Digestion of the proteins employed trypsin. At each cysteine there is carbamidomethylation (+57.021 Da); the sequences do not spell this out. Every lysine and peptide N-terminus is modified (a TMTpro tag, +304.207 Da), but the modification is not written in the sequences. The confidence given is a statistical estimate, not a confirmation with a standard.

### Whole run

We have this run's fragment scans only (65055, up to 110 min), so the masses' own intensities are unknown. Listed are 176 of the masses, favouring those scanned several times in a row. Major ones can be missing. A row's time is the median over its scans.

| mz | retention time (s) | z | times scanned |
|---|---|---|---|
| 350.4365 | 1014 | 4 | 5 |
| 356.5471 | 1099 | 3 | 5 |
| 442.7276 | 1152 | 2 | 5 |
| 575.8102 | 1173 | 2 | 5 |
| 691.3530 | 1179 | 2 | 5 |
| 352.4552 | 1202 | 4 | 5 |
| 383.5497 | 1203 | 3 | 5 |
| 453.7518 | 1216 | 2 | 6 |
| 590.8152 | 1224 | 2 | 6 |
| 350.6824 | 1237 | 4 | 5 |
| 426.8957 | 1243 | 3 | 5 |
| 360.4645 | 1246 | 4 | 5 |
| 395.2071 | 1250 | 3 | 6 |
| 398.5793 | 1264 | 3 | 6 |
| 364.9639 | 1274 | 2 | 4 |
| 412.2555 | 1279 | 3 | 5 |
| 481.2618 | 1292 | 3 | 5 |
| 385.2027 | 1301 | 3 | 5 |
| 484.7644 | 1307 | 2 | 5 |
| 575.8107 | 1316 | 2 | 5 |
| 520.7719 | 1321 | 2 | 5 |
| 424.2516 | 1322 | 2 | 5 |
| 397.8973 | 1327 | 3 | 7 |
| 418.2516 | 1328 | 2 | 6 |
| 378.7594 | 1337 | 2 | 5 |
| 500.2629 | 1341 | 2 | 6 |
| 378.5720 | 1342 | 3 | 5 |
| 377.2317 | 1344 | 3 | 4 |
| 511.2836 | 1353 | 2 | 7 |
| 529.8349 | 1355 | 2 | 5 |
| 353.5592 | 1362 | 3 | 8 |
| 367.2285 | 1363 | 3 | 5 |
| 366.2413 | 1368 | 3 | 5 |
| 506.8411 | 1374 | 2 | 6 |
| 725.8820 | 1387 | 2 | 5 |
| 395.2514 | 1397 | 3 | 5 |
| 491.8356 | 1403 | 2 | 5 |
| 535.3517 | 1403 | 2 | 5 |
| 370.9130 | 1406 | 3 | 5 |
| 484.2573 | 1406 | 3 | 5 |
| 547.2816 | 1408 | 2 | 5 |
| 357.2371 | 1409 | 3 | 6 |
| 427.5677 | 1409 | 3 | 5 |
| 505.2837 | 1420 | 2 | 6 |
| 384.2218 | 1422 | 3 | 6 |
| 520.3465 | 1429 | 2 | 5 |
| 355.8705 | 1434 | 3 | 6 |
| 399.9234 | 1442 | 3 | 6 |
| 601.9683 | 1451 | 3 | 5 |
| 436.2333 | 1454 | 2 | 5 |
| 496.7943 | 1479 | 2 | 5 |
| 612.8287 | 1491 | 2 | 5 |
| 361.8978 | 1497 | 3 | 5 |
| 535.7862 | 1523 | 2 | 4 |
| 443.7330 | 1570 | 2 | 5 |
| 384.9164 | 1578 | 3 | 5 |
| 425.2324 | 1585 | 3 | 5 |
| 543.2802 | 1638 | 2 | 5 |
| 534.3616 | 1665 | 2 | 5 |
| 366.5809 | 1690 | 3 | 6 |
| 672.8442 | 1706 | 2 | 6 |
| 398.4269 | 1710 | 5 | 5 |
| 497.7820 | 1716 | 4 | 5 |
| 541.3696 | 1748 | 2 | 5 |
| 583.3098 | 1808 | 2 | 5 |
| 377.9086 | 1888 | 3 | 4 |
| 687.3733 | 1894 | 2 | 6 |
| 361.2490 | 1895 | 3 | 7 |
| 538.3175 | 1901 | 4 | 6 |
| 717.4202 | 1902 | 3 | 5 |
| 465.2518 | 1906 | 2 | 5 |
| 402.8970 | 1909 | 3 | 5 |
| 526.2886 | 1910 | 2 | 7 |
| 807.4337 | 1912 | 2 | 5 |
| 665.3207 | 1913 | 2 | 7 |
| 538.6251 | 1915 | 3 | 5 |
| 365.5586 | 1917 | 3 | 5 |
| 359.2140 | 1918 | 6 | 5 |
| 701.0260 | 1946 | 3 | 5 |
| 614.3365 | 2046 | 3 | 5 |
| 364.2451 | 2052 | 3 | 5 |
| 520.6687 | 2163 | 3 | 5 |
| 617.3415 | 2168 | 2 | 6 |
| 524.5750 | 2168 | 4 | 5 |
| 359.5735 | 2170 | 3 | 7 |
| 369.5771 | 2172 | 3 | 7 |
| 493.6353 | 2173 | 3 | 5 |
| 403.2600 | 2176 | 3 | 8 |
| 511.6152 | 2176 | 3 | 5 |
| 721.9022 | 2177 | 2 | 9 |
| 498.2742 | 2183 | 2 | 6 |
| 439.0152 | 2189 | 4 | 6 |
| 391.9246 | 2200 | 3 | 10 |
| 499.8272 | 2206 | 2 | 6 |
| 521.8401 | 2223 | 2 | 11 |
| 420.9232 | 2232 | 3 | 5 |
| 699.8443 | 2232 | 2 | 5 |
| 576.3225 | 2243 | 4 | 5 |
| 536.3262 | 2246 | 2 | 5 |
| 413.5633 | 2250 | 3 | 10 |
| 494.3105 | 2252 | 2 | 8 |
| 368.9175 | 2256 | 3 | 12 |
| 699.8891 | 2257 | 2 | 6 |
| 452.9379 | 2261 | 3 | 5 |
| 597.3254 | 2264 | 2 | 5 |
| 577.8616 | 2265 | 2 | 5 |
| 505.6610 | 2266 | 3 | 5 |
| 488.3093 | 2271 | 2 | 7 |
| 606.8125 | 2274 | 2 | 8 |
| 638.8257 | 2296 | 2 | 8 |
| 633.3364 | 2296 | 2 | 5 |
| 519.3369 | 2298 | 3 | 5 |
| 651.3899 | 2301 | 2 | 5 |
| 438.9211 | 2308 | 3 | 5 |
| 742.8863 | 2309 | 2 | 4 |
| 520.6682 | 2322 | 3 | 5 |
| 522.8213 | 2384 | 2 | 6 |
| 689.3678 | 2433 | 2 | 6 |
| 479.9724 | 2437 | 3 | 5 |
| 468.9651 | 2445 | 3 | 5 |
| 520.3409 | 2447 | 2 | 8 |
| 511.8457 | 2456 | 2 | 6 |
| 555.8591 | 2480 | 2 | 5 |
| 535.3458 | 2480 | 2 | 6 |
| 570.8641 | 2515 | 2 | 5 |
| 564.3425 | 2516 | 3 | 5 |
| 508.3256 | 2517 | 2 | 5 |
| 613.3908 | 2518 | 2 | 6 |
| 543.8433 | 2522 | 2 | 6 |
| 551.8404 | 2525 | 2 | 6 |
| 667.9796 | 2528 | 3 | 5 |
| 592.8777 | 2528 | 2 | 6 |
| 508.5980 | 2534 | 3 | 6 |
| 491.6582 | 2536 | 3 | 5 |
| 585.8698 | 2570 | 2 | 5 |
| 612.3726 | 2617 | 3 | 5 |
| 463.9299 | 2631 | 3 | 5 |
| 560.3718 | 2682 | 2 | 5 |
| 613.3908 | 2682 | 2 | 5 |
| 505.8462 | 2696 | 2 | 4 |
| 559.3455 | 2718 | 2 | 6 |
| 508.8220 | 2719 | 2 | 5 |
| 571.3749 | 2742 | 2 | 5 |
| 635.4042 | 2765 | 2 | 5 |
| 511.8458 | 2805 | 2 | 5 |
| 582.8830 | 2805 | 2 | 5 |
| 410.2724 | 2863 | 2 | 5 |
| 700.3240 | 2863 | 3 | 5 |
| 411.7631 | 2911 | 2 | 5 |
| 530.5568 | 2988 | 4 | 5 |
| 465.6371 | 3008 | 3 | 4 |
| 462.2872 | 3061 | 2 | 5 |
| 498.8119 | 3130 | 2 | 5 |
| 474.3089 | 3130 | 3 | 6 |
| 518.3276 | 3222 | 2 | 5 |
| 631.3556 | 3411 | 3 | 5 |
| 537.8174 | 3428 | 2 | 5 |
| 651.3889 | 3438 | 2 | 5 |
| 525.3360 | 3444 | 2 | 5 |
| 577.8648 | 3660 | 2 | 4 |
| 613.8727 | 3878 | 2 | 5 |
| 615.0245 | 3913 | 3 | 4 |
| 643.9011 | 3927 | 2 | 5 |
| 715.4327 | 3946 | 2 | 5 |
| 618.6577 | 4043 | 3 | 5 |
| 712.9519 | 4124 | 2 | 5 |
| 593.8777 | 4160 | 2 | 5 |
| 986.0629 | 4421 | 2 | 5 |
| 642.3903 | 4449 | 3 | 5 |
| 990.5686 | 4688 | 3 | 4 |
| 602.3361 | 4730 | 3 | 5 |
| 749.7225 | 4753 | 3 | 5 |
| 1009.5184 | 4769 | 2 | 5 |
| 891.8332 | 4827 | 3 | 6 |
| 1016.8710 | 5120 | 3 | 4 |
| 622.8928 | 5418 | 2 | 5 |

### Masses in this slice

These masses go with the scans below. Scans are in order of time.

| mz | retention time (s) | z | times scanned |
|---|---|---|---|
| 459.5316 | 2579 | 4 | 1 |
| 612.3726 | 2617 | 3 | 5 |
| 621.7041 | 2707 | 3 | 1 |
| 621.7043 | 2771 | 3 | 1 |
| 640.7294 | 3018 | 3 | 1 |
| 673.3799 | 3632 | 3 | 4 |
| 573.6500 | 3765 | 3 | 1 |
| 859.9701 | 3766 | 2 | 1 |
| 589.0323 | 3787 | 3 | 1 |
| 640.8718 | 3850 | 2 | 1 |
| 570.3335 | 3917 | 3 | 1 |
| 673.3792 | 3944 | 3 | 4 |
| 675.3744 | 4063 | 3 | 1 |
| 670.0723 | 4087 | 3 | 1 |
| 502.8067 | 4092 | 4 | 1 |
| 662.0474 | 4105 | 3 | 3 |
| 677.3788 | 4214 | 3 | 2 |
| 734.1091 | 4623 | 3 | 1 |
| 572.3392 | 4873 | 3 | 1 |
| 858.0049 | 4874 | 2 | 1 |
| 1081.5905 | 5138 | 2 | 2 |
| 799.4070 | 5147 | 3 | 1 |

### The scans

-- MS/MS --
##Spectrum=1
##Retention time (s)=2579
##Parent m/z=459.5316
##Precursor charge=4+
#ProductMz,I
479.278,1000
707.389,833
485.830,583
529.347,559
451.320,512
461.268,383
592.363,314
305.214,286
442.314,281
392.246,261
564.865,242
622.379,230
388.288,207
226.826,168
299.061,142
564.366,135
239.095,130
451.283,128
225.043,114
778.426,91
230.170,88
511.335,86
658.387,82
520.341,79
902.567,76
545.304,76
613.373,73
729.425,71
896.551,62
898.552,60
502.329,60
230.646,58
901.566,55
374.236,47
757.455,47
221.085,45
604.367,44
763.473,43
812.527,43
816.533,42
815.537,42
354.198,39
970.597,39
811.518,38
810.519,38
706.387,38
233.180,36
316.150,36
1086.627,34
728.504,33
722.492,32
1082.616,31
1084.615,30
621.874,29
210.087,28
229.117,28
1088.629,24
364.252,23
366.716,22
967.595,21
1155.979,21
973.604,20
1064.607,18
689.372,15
Suggested sequence: SSLDASSKK
Match probability: 0.99
Close rivals: nothing close
Peak annotations: 479.278 -> b2+; 707.389 -> b4+; 485.830 -> y3++; 529.347 -> y4++; 451.320 -> y1+; 461.268 -> b2-H2O+; 592.363 -> b3+; 305.214 -> tag ion; 442.314 -> y2++; 392.246 -> b1+; 564.865 -> y5++; 622.379 -> y6++; 564.366 -> a3+; 451.283 -> a2+; 778.426 -> b5+; 520.341 -> y4-H2O++; 613.373 -> y6-H2O++; 316.150 -> SLD internal; 229.117 -> LD internal; 364.252 -> a1+; 689.372 -> b4-H2O+

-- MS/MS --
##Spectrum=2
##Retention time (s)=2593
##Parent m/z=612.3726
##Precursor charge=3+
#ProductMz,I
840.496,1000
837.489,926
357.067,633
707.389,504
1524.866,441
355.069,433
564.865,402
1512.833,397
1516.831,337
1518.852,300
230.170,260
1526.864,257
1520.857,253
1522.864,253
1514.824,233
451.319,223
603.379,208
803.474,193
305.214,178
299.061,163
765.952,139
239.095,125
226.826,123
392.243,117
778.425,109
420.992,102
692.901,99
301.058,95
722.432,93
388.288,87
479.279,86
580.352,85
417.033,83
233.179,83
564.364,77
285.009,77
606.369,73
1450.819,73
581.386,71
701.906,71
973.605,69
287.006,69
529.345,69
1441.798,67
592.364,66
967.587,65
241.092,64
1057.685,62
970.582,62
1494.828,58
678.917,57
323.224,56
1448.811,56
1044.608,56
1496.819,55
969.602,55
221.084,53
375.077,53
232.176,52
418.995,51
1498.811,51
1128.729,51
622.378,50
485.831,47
Same neutral mass as scan 1, at another charge and at about the same time. The peaks in common include that scan's b3+, b4+, b5+, y1+, y3++, y4++, y5++ and y6++.
Suggested sequence: SSLDASSKK
Match probability: 0.99
Close rivals: nothing close
Peak annotations: 707.389 -> b4+; 564.865 -> y5++; 451.319 -> y1+; 305.214 -> tag ion; 392.243 -> b1+; 778.425 -> b5+; 692.901 -> b8++; 722.432 -> y8++; 479.279 -> b2+; 564.364 -> a3+; 606.369 -> prec-H2O+++; 529.345 -> y4++; 592.364 -> b3+; 1057.685 -> y4+; 678.917 -> y7++; 1128.729 -> y5+; 622.378 -> y6++; 485.831 -> y3++

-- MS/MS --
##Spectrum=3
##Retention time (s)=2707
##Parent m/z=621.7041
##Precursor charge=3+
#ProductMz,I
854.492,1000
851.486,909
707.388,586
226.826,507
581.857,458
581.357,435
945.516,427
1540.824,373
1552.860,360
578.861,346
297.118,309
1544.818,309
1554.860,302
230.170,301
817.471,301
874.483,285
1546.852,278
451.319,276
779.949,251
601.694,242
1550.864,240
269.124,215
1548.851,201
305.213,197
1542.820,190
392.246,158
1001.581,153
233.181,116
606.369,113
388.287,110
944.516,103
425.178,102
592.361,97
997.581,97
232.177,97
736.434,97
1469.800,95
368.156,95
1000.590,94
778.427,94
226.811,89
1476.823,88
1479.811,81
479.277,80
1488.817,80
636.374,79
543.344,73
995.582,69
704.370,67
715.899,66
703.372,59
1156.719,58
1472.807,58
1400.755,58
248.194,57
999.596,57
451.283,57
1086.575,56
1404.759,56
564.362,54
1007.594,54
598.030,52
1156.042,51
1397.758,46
Suggested sequence: SSLDASS(fo)KK
Match probability: 0.45
Close rivals: SSLDAS(fo)SKK, 0.45
Peak annotations (top candidate): 707.388 -> b4+; 578.861 -> y5++; 451.319 -> y1+; 305.213 -> tag ion; 392.246 -> b1+; 592.361 -> b3+; 736.434 -> y8++; 778.427 -> b5+; 479.277 -> b2+; 636.374 -> y6++; 543.344 -> y4++; 1156.719 -> y5+; 451.283 -> a2+; 564.362 -> a3+

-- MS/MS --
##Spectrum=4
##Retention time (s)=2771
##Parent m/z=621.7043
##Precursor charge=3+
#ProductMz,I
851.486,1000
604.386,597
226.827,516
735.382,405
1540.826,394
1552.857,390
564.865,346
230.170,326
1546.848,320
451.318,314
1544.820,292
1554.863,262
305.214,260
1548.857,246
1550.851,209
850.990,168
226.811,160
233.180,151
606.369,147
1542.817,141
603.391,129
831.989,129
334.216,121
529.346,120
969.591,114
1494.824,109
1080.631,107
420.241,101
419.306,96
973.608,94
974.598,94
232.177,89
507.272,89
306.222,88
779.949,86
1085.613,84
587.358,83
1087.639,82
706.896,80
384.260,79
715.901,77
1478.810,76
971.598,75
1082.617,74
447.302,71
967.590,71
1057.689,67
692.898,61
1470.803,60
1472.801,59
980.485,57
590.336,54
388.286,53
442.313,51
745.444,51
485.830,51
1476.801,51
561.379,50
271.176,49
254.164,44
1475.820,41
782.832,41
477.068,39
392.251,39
Relative to scan 1, the neutral mass is about 27.99 Da heavier. Recurring here: that scan's y1+, y2++, y3++, y4++ and y5++. Shifted by that mass: that scan's b1+ to 420.241, b2+ to 507.272, b4+ to 735.382.
Suggested sequence: S(fo)SLDASSKK
Match probability: 0.85
Close rivals: SS(fo)LDASSKK, 0.05
Peak annotations (top candidate): 735.382 -> b4+; 564.865 -> y5++; 451.318 -> y1+; 305.214 -> tag ion; 529.346 -> y4++; 420.241 -> b1+; 507.272 -> b2+; 706.896 -> b8++; 1057.689 -> y4+; 980.485 -> b7+; 442.313 -> y2++; 485.830 -> y3++

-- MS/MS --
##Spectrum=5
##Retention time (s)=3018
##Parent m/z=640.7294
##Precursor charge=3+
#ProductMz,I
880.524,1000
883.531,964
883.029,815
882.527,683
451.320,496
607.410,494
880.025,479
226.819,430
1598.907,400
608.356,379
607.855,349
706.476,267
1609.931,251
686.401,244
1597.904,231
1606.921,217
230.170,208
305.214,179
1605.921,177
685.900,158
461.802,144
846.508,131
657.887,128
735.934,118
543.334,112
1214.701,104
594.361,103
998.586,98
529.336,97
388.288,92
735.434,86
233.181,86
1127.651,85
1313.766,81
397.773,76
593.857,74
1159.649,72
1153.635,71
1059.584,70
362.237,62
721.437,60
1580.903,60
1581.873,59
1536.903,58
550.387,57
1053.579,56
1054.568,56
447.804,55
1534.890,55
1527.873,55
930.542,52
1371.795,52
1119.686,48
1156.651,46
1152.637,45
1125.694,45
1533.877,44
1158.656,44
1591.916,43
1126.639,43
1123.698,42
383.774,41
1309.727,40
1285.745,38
Suggested sequence: GKQYEVGVK
Match probability: 0.99
Close rivals: nothing close
Peak annotations: 451.320 -> y1+; 607.410 -> y3+; 608.356 -> b5++ isotope; 607.855 -> b5++; 706.476 -> y4+; 686.401 -> b7++ isotope; 305.214 -> tag ion; 685.900 -> b7++; 461.802 -> b3++; 735.934 -> b8++ isotope; 543.334 -> b4++; 1214.701 -> b5+; 998.586 -> y6+; 735.434 -> b8++; 1313.766 -> b6+; 397.773 -> b2++; 362.237 -> b1+; 550.387 -> y2+; 1126.639 -> y7+

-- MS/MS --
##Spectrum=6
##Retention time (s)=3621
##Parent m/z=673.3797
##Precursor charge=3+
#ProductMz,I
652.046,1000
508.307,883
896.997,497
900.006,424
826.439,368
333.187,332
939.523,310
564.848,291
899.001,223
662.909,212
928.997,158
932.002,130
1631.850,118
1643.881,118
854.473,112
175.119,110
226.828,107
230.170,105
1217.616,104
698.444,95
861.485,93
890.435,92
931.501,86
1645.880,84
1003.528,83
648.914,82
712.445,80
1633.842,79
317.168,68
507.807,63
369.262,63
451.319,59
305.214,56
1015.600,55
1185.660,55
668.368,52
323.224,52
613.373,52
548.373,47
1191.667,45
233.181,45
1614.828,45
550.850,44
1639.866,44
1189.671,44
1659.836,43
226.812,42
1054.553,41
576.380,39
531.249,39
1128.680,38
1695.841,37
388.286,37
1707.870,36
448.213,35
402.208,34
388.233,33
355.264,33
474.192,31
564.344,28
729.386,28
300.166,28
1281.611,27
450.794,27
Suggested sequence: KYDIPVVM(ox)DSAR
Match probability: 0.99
Close rivals: nothing close
Peak annotations: 652.046 -> prec-CH4SO+++; 508.307 -> b3++; 826.439 -> y8-CH4SO+; 333.187 -> y3+; 939.523 -> y9-CH4SO+; 564.848 -> b4++; 662.909 -> b6++; 175.119 -> y1+; 1217.616 -> y11-CH4SO+; 890.435 -> y8+; 1003.528 -> y9+; 712.445 -> b7++; 369.262 -> b1++; 305.214 -> tag ion; 1015.600 -> b3+; 613.373 -> b5++; 1054.553 -> y10-CH4SO+; 531.249 -> y5-CH4SO+; 1128.680 -> b4+; 448.213 -> y4+; 729.386 -> y7-CH4SO+; 1281.611 -> y11+; 450.794 -> b2++

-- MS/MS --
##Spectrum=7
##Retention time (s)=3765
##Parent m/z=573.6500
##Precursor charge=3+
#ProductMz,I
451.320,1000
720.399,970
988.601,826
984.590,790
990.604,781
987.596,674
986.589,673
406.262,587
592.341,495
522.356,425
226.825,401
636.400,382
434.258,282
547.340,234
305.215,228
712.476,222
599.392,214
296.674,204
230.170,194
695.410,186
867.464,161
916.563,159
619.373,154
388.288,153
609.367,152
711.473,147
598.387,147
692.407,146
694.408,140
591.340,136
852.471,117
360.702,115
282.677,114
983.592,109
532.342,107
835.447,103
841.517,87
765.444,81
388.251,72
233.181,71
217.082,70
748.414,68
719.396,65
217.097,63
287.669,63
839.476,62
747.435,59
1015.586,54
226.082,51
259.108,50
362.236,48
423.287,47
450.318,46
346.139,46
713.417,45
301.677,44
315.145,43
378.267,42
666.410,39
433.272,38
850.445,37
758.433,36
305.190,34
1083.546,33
Suggested sequence: TWQFSENAK
Match probability: 0.99
Close rivals: nothing close
Peak annotations: 451.320 -> y1+; 720.399 -> b3+; 406.262 -> b1+; 592.341 -> b2+; 522.356 -> y2+; 636.400 -> y3+; 305.215 -> tag ion; 867.464 -> b4+; 619.373 -> y3-NH3+; 692.407 -> a3+; 852.471 -> y5+; 835.447 -> y5-NH3+; 765.444 -> y4+; 748.414 -> y4-NH3+; 839.476 -> a4+; 747.435 -> y4-H2O+; 378.267 -> a1+; 850.445 -> b4-NH3+; 1083.546 -> b6+

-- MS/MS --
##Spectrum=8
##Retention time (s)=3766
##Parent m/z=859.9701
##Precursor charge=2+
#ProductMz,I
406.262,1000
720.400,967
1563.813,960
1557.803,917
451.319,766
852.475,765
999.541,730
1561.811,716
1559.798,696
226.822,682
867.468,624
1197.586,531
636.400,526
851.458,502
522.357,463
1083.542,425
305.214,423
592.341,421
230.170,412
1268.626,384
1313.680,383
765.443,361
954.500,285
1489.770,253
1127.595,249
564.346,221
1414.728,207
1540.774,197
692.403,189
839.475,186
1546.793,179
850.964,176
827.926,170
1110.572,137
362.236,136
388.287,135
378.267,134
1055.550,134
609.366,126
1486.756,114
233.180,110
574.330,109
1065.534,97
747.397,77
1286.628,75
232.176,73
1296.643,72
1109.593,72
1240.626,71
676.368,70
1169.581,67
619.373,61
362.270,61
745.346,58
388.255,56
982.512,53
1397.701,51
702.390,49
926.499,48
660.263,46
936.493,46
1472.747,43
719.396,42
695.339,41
Same neutral mass as scan 7, in a different charge state and at about the same time. Shared peaks include that scan's b3+, b4+, b6+, y1+, y2+, y3+, y4+ and y5+.
Suggested sequence: TWQFSENAK
Match probability: 0.99
Close rivals: nothing close
Peak annotations: 406.262 -> b1+; 720.400 -> b3+; 451.319 -> y1+; 852.475 -> y5+; 999.541 -> y6+; 867.468 -> b4+; 1197.586 -> b7+; 636.400 -> y3+; 851.458 -> prec-NH3++; 522.357 -> y2+; 1083.542 -> b6+; 305.214 -> tag ion; 592.341 -> b2+; 1268.626 -> b8+; 1313.680 -> y8+; 765.443 -> y4+; 954.500 -> b5+; 1127.595 -> y7+; 564.346 -> a2+; 692.403 -> a3+; 839.475 -> a4+; 850.964 -> prec-H2O++; 1110.572 -> y7-NH3+; 378.267 -> a1+; 1055.550 -> a6+; 574.330 -> b2-H2O+; 1065.534 -> b6-H2O+; 1296.643 -> y8-NH3+; 1109.593 -> y7-H2O+; 1240.626 -> a8+; 619.373 -> y3-NH3+; 982.512 -> y6-NH3+; 702.390 -> b3-H2O+; 926.499 -> a5+; 936.493 -> b5-H2O+

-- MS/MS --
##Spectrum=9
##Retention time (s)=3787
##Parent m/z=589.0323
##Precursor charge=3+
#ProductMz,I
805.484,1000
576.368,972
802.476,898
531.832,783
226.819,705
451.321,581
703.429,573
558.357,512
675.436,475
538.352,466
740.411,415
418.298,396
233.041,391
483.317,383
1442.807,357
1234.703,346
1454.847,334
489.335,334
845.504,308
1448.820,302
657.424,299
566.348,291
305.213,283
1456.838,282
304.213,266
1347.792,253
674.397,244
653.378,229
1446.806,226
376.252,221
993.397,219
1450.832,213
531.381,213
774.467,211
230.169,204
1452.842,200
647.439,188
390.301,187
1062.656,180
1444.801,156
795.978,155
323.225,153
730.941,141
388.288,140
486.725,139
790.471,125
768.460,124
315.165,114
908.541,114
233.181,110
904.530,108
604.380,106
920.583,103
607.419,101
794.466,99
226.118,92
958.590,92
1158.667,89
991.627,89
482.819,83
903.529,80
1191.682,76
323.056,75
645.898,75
Suggested sequence: LIGDAALAEKR
Match probability: 0.99
Close rivals: nothing close
Peak annotations: 531.832 -> y7++; 703.429 -> b4+; 675.436 -> a4+; 418.298 -> b1+; 1234.703 -> y9+; 845.504 -> b6+; 305.213 -> tag ion; 304.213 -> y2++; 1347.792 -> y10+; 674.397 -> y10++; 531.381 -> b2+; 774.467 -> b5+; 390.301 -> a1+; 1062.656 -> y7+; 790.471 -> y4-NH3+; 920.583 -> y5+; 607.419 -> y2+; 958.590 -> b7+; 1158.667 -> b9+; 991.627 -> y6+

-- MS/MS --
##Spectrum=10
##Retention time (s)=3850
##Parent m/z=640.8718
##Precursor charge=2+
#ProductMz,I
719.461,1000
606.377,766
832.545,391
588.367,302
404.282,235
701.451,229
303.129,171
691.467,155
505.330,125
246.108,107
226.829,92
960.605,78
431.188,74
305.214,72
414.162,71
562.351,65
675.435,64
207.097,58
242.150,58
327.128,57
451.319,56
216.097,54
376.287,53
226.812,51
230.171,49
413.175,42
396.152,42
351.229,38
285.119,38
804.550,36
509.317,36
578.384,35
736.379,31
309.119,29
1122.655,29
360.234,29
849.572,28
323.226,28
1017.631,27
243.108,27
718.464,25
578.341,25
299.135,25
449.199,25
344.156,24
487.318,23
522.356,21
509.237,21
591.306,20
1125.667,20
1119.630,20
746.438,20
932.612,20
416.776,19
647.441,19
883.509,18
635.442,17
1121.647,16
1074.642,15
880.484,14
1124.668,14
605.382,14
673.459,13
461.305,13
Suggested sequence: VTTIIQGGTS
Match probability: 0.99
Close rivals: nothing close
Peak annotations: 719.461 -> b4+; 606.377 -> b3+; 832.545 -> b5+; 588.367 -> b3-H2O+; 404.282 -> b1+; 701.451 -> b4-H2O+; 303.129 -> y4-H2O+; 691.467 -> a4+; 505.330 -> b2+; 246.108 -> y3-H2O+; 960.605 -> b6+; 431.188 -> y5-H2O+; 305.214 -> tag ion; 207.097 -> y2+; 242.150 -> IQ internal; 216.097 -> GGT internal; 376.287 -> a1+; 804.550 -> a5+; 578.384 -> a3+; 1017.631 -> b7+; 243.108 -> QGG internal; 449.199 -> y5+; 344.156 -> QGGT internal; 487.318 -> b2-H2O+; 932.612 -> a6+; 1074.642 -> b8+

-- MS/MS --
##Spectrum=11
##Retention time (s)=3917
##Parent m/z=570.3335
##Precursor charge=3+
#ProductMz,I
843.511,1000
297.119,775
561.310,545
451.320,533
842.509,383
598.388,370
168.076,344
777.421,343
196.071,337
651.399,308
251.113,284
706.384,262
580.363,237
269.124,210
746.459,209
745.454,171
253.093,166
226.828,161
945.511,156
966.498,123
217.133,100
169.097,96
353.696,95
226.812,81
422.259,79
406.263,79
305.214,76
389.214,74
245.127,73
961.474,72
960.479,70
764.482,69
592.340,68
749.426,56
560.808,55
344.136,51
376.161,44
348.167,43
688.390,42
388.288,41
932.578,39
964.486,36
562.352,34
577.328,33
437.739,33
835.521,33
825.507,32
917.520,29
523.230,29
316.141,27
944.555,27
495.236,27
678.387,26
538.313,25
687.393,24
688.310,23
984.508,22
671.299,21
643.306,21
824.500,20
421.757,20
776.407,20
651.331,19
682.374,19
Suggested sequence: TWNAPAIAEK
Match probability: 0.99
Close rivals: nothing close
Peak annotations: 451.320 -> y1+; 777.421 -> b4+; 651.399 -> y3+; 706.384 -> b3+; 580.363 -> y2+; 945.511 -> b6+; 406.263 -> b1+; 305.214 -> tag ion; 764.482 -> y4+; 592.340 -> b2+; 749.426 -> a4+; 932.578 -> y6+; 562.352 -> y2-H2O+; 835.521 -> y5+; 917.520 -> a6+; 678.387 -> a3+

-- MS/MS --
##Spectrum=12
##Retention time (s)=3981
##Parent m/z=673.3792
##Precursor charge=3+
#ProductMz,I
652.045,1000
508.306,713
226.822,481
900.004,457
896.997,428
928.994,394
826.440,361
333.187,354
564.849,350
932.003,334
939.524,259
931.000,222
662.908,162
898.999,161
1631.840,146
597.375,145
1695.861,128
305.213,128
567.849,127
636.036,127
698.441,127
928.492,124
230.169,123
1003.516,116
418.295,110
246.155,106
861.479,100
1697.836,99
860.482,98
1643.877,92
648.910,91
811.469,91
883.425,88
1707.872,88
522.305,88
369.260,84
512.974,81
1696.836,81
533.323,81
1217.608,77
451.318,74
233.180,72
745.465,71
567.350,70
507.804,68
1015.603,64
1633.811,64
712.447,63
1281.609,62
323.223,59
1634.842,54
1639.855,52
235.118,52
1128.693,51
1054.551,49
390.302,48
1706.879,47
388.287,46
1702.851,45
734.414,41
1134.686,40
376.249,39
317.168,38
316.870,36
Same precursor as scan 6, but 6 min later. Recurring here: that scan's b3++, b4+, b4++, b6++, b7++, y3+, y9+ and y11+.
Suggested sequence: KYDIPVVM(ox)DSAR
Match probability: 0.99
Close rivals: nothing close
Peak annotations: 652.045 -> prec-CH4SO+++; 508.306 -> b3++; 826.440 -> y8-CH4SO+; 333.187 -> y3+; 564.849 -> b4++; 939.524 -> y9-CH4SO+; 662.908 -> b6++; 305.213 -> tag ion; 1003.516 -> y9+; 246.155 -> y2+; 369.260 -> b1++; 1217.608 -> y11-CH4SO+; 1015.603 -> b3+; 712.447 -> b7++; 1281.609 -> y11+; 1128.693 -> b4+; 1054.551 -> y10-CH4SO+

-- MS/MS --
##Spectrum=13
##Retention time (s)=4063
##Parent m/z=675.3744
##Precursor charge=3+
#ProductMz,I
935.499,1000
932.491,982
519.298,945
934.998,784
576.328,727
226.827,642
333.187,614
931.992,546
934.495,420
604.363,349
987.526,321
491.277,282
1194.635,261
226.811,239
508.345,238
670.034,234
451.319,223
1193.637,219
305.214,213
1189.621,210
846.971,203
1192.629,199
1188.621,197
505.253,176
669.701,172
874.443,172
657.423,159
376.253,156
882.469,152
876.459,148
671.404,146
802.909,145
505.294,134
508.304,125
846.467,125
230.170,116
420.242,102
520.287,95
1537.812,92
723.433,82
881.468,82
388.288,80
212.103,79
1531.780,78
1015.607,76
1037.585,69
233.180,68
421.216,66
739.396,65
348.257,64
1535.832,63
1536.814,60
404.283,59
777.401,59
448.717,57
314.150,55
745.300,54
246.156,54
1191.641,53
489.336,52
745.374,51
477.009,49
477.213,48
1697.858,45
Suggested sequence: KYDIPVVMDSAR with a sodium ion in place of a proton (+21.982 Da) (unlocalised)
Match probability: 0.90
Close rivals: nothing close
Peak annotations: 519.298 -> b3++; 333.187 -> y3+; 987.526 -> y9+; 670.034 -> prec-NH3+++ isotope; 305.214 -> tag ion; 846.971 -> b9++ isotope; 669.701 -> prec-NH3+++; 874.443 -> y8+; 846.467 -> b9++; 723.433 -> b7++; 881.468 -> b10-NH3++; 1037.585 -> b3+; 246.156 -> y2+

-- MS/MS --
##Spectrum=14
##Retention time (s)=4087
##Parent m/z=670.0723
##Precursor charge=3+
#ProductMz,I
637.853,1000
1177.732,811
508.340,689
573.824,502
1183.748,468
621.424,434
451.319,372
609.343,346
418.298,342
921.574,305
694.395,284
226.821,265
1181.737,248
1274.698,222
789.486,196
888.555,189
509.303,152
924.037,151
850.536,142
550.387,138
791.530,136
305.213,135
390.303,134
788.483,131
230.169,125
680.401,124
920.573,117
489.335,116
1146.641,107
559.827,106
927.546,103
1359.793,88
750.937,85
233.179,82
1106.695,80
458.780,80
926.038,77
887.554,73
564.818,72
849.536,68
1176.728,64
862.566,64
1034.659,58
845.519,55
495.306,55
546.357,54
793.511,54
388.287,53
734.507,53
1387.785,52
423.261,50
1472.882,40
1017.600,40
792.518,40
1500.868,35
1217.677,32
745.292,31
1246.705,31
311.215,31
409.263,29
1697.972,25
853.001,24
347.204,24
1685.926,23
Suggested sequence: RAIAEATEAGLLGK
Match probability: 0.99
Close rivals: nothing close
Peak annotations: 637.853 -> b10++; 508.340 -> y2+; 573.824 -> b8++; 621.424 -> y3+; 451.319 -> y1+; 609.343 -> b9++; 694.395 -> b11++; 1274.698 -> b10+; 509.303 -> b7++; 791.530 -> y5+; 305.213 -> tag ion; 1146.641 -> b8+; 1359.793 -> a11+; 750.937 -> b12++; 458.780 -> b6++; 564.818 -> b8-H2O++; 862.566 -> y6+; 845.519 -> b5+; 734.507 -> y4+; 1387.785 -> b11+; 423.261 -> b5++; 1472.882 -> a12+; 1017.600 -> b7+; 1500.868 -> b12+; 1217.677 -> b9+; 1246.705 -> a10+; 311.215 -> y3++
Looks chimeric with: IAGLEVK [z=2] - 489.335 -> b2+; 546.357 -> b3+; 550.387 -> y2+; 788.483 -> b5+; 792.518 -> y4+; 849.536 -> y5+; 887.554 -> b6+; 920.573 -> y6+

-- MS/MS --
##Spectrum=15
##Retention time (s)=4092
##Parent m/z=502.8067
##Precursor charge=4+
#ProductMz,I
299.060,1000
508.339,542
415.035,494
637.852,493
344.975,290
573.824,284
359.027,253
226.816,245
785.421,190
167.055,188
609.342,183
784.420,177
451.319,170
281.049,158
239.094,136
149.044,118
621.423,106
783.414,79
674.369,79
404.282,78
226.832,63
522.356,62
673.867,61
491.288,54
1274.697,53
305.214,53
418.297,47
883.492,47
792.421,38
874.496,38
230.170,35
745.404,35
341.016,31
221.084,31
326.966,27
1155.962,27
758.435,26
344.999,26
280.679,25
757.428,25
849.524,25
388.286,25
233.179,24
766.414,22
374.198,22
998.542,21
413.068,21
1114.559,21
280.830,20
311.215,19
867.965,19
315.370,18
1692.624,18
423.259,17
The same neutral mass as scan 14, at another charge and at about the same time. Shared peaks include that scan's b8++, b9++, b10+, b10++, y1+, y2+, y3+ and y3++.
Suggested sequence: RAIAEATEAGLLGK
Match probability: 0.99
Close rivals: nothing close
Peak annotations: 508.339 -> y2+; 637.852 -> b10++; 573.824 -> b8++; 609.342 -> b9++; 451.319 -> y1+; 621.423 -> y3+; 1274.697 -> b10+; 305.214 -> tag ion; 311.215 -> y3++; 423.259 -> b5++

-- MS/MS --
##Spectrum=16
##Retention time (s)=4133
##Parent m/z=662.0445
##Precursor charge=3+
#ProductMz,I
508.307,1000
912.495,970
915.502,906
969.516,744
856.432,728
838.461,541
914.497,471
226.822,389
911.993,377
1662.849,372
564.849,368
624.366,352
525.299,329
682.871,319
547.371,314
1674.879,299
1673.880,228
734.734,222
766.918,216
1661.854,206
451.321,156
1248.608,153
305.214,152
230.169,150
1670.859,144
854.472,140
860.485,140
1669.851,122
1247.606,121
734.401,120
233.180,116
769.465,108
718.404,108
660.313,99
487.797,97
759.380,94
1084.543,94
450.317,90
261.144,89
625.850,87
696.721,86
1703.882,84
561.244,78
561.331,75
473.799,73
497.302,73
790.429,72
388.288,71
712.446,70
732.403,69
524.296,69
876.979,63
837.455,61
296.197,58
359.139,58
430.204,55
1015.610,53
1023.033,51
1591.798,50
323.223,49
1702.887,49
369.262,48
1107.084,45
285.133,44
Relative to scan 12, this peptide measures about 34.00 Da lighter. Shared peaks include scan 12's b1++, b3+, b3++, b4++ and b7++. Shifted by that mass: that scan's y9+ to 969.516, y11+ to 1247.606.
Suggested sequence: KYDIPVVMD(-h2o)SAR
Match probability: 0.55
Close rivals: KYDIPVVMDS(-h2o)AR, 0.35
Peak annotations (top candidate): 508.307 -> b3++; 969.516 -> y9+; 856.432 -> y8+; 564.849 -> b4++; 1248.608 -> y11+ isotope; 305.214 -> tag ion; 1247.606 -> y11+; 660.313 -> y6+; 759.380 -> y7+; 1084.543 -> y10+; 561.244 -> y5+; 712.446 -> b7++; 296.197 -> PVV internal; 430.204 -> y4+; 1015.610 -> b3+; 369.262 -> b1++

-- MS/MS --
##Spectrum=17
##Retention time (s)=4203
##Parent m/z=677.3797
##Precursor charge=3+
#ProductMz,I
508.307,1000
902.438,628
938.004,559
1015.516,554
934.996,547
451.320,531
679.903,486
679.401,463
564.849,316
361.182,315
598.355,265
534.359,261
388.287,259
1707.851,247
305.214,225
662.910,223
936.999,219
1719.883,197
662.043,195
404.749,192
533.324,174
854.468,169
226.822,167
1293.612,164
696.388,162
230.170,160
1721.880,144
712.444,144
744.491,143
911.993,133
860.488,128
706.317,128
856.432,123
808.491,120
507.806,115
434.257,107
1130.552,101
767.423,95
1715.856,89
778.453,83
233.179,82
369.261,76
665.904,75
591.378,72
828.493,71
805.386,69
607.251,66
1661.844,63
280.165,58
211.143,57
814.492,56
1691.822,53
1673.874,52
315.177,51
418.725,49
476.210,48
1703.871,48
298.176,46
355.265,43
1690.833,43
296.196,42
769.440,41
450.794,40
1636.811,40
Relative to scan 6, this peptide measures about 12.00 Da heavier. The peaks in common include scan 6's b1++, b2++, b3++, b4++, b6++ and b7++. Shifted by that mass: scan 6's y8+ to 902.438, y9+ to 1015.516, y11+ to 1293.612.
Suggested sequence: KYDIPVVMDS(fo)AR
Match probability: 0.85
Close rivals: nothing close
Peak annotations: 508.307 -> b3++; 902.438 -> y8+; 1015.516 -> y9+; 564.849 -> b4++; 361.182 -> y3+; 305.214 -> tag ion; 662.910 -> b6++; 1293.612 -> y11+; 712.444 -> b7++; 706.317 -> y6+; 1130.552 -> y10+; 369.261 -> b1++; 805.386 -> y7+; 607.251 -> y5+; 476.210 -> y4+; 296.196 -> PVV internal; 450.794 -> b2++

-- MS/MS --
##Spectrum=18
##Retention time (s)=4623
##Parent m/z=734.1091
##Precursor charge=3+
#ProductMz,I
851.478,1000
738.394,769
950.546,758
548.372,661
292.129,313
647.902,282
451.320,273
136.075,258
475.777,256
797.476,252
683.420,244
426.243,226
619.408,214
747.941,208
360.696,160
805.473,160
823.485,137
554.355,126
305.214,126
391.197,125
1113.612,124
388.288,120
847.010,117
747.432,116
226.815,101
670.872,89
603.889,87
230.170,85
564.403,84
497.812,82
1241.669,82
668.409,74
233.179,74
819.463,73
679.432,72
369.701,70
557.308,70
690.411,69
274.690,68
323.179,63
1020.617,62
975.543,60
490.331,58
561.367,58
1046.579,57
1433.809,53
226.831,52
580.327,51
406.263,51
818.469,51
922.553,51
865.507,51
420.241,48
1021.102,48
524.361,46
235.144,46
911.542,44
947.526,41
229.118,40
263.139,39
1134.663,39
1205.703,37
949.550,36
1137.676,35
Suggested sequence: DKAALVEWDLK
Match probability: 0.90
Close rivals: nothing close
Peak annotations: 451.320 -> y1+; 554.355 -> b5++; 305.214 -> tag ion; 603.889 -> b6++; 564.403 -> y2+; 497.812 -> b4++; 668.409 -> b7++; 679.432 -> y3+; 865.507 -> y4+; 420.241 -> b1+
Looks chimeric with: TSSTGLVYQVVEAGKGEAPK [z=4] - 548.372 -> y2+; 580.327 -> b3+; 619.408 -> y3+; 738.394 -> b5+; 805.473 -> y5+; 851.478 -> b6+; 950.546 -> b7+; 1113.612 -> b8+; 1241.669 -> b9+

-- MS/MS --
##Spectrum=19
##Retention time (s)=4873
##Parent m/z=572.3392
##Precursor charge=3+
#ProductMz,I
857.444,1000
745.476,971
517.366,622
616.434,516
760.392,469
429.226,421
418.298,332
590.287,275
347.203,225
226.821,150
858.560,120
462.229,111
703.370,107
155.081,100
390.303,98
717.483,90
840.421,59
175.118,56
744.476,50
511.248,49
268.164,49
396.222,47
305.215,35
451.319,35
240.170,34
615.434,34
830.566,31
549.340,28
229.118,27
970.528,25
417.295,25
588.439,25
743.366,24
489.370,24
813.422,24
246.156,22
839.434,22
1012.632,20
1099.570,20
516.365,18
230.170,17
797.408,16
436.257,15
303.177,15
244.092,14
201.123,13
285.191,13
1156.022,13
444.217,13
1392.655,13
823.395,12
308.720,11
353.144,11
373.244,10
Suggested sequence: IVVELPGIQDTAR
Match probability: 0.99
Close rivals: nothing close
Peak annotations: 857.444 -> y8+; 745.476 -> b4+; 517.366 -> b2+; 616.434 -> b3+; 760.392 -> y7+; 429.226 -> y8++; 418.298 -> b1+; 590.287 -> y5+; 347.203 -> y3+; 858.560 -> b5+; 462.229 -> y4+; 703.370 -> y6+; 155.081 -> PG internal; 390.303 -> a1+; 717.483 -> a4+; 840.421 -> y8-NH3+; 175.118 -> y1+; 511.248 -> PGIQD internal; 268.164 -> LPG internal; 396.222 -> PGIQ internal; 305.215 -> tag ion; 830.566 -> a5+; 229.118 -> VE internal; 970.528 -> y9+; 588.439 -> a3+; 743.366 -> y7-NH3+; 489.370 -> a2+; 246.156 -> y2+; 839.434 -> y8-H2O+; 1012.632 -> b7+; 1099.570 -> y10+; 244.092 -> QD internal; 201.123 -> VE-CO internal; 444.217 -> y4-H2O+

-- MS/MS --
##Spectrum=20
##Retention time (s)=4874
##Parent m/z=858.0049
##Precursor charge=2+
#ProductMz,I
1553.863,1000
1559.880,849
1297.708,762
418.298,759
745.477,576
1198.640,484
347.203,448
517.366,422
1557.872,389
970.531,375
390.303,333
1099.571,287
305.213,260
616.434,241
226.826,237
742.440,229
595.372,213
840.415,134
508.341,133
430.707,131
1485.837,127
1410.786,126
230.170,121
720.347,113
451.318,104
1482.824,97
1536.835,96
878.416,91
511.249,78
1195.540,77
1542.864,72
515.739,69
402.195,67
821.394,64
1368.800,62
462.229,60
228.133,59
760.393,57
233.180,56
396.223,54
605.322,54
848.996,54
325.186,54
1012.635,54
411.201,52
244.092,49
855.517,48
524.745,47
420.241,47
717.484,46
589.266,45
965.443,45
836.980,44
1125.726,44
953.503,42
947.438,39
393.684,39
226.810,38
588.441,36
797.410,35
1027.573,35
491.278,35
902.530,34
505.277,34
Same neutral mass as scan 19, in a different charge state and at about the same time. Shared peaks include that scan's b3+, b4+, b7+, y3+, y4+, y7+, y9+ and y10+.
Suggested sequence: IVVELPGIQDTAR
Match probability: 0.99
Close rivals: nothing close
Peak annotations: 1297.708 -> y12+; 418.298 -> b1+; 745.477 -> b4+; 1198.640 -> y11+; 347.203 -> y3+; 517.366 -> b2+; 970.531 -> y9+; 390.303 -> a1+; 1099.571 -> y10+; 305.213 -> tag ion; 616.434 -> b3+; 840.415 -> y8-NH3+; 511.249 -> PGIQD internal; 1368.800 -> b10+; 462.229 -> y4+; 760.393 -> y7+; 396.223 -> PGIQ internal; 848.996 -> prec-H2O++; 1012.635 -> b7+; 244.092 -> QD internal; 717.484 -> a4+; 1125.726 -> b8+; 953.503 -> y9-NH3+; 588.441 -> a3+

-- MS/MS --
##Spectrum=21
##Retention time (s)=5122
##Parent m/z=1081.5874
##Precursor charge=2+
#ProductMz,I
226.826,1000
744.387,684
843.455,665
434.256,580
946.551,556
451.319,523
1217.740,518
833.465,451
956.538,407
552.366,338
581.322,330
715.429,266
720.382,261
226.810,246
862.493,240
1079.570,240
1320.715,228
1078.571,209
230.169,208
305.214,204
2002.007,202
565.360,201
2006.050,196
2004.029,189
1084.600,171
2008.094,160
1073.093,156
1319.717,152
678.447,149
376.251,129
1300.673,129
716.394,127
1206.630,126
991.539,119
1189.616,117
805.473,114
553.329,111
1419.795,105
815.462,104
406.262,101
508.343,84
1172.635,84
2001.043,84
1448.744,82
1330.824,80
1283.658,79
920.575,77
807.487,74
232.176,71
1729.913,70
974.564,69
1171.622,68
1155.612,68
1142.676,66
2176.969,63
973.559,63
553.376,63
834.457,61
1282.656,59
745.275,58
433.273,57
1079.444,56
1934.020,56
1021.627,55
Suggested sequence: EFYVLQSEFYTK
Match probability: 0.99
Close rivals: nothing close
Peak annotations: 744.387 -> b3+; 843.455 -> b4+; 434.256 -> b1+; 451.319 -> y1+; 956.538 -> b5+; 552.366 -> y2+; 581.322 -> b2+; 715.429 -> y3+; 862.493 -> y4+; 1079.570 -> y6+ isotope; 1320.715 -> y8+ isotope; 1078.571 -> y6+; 305.214 -> tag ion; 1084.600 -> b6+; 1319.717 -> y8+; 1300.673 -> b8+; 716.394 -> a3+; 1206.630 -> y7+; 991.539 -> y5+; 553.329 -> a2+; 815.462 -> a4+; 406.262 -> a1+; 1172.635 -> b7+ isotope; 1283.658 -> b8-H2O+ isotope; 1171.622 -> b7+; 1282.656 -> b8-H2O+

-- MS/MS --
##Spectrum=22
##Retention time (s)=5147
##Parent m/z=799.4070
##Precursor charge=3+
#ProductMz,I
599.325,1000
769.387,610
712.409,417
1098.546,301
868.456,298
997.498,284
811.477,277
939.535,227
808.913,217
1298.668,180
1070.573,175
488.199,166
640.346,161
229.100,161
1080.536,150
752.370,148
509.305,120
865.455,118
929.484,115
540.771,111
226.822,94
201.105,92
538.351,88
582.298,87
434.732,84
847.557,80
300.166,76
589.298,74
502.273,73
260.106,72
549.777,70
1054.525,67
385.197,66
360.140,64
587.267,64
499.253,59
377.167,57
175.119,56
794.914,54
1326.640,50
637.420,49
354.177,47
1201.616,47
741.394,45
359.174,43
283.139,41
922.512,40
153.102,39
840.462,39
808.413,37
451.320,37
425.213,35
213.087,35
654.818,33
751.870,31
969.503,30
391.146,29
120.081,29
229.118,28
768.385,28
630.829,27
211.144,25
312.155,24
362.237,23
Suggested sequence: GFMEVETPMMQVIPGGAAAR
Match probability: 0.99
Close rivals: nothing close
Peak annotations: 599.325 -> y7+; 769.387 -> b4+; 712.409 -> y8+; 1098.546 -> b7+; 868.456 -> b5+; 997.498 -> b6+; 811.477 -> y9+; 939.535 -> y10+; 1298.668 -> y13+; 1070.573 -> y11+; 488.199 -> PMMQ internal; 640.346 -> b3+; 229.100 -> PM internal; 1080.536 -> b7-H2O+; 509.305 -> b2+; 201.105 -> PM-CO internal; 582.298 -> y7-NH3+; 300.166 -> y7++; 502.273 -> y6+; 260.106 -> MQ internal; 360.140 -> PMM internal; 587.267 -> PMMQV internal; 175.119 -> y1+; 1326.640 -> b9+; 354.177 -> PGGAA internal; 1201.616 -> y12+; 741.394 -> a4+; 359.174 -> MQV internal; 283.139 -> PGGA internal; 922.512 -> y10-NH3+; 840.462 -> a5+; 425.213 -> PGGAAA internal; 969.503 -> a6+; 391.146 -> MMQ internal; 120.081 -> immonium F; 229.118 -> EV internal; 211.144 -> IP internal; 362.237 -> b1+

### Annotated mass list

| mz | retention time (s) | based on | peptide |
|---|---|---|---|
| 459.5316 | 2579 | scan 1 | SSLDASSKK |
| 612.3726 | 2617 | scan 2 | SSLDASSKK |
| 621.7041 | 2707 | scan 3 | SSLDASS(fo)KK (site uncertain) |
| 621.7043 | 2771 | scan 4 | S(fo)SLDASSKK (site uncertain) |
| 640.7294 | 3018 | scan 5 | GKQYEVGVK |
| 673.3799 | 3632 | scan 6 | KYDIPVVM(ox)DSAR |
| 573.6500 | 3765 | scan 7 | TWQFSENAK |
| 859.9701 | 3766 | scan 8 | TWQFSENAK |
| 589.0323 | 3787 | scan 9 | LIGDAALAEKR |
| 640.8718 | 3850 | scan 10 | VTTIIQGGTS |
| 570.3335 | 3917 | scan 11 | TWNAPAIAEK |
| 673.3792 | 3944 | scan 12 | KYDIPVVM(ox)DSAR |
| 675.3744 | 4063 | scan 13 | KYDIPVVMDSAR with a sodium ion in place of a proton (+21.982 Da); the site is not settled |
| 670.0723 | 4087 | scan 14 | RAIAEATEAGLLGK |
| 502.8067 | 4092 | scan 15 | RAIAEATEAGLLGK |
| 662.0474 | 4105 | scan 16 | KYDIPVVMD(-h2o)SAR (site uncertain) |
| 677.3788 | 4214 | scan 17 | KYDIPVVMDS(fo)AR |
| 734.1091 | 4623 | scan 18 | DKAALVEWDLK |
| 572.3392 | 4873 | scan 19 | IVVELPGIQDTAR |
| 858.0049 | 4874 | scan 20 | IVVELPGIQDTAR |
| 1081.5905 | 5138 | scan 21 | EFYVLQSEFYTK |
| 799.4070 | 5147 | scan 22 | GFMEVETPMMQVIPGGAAAR |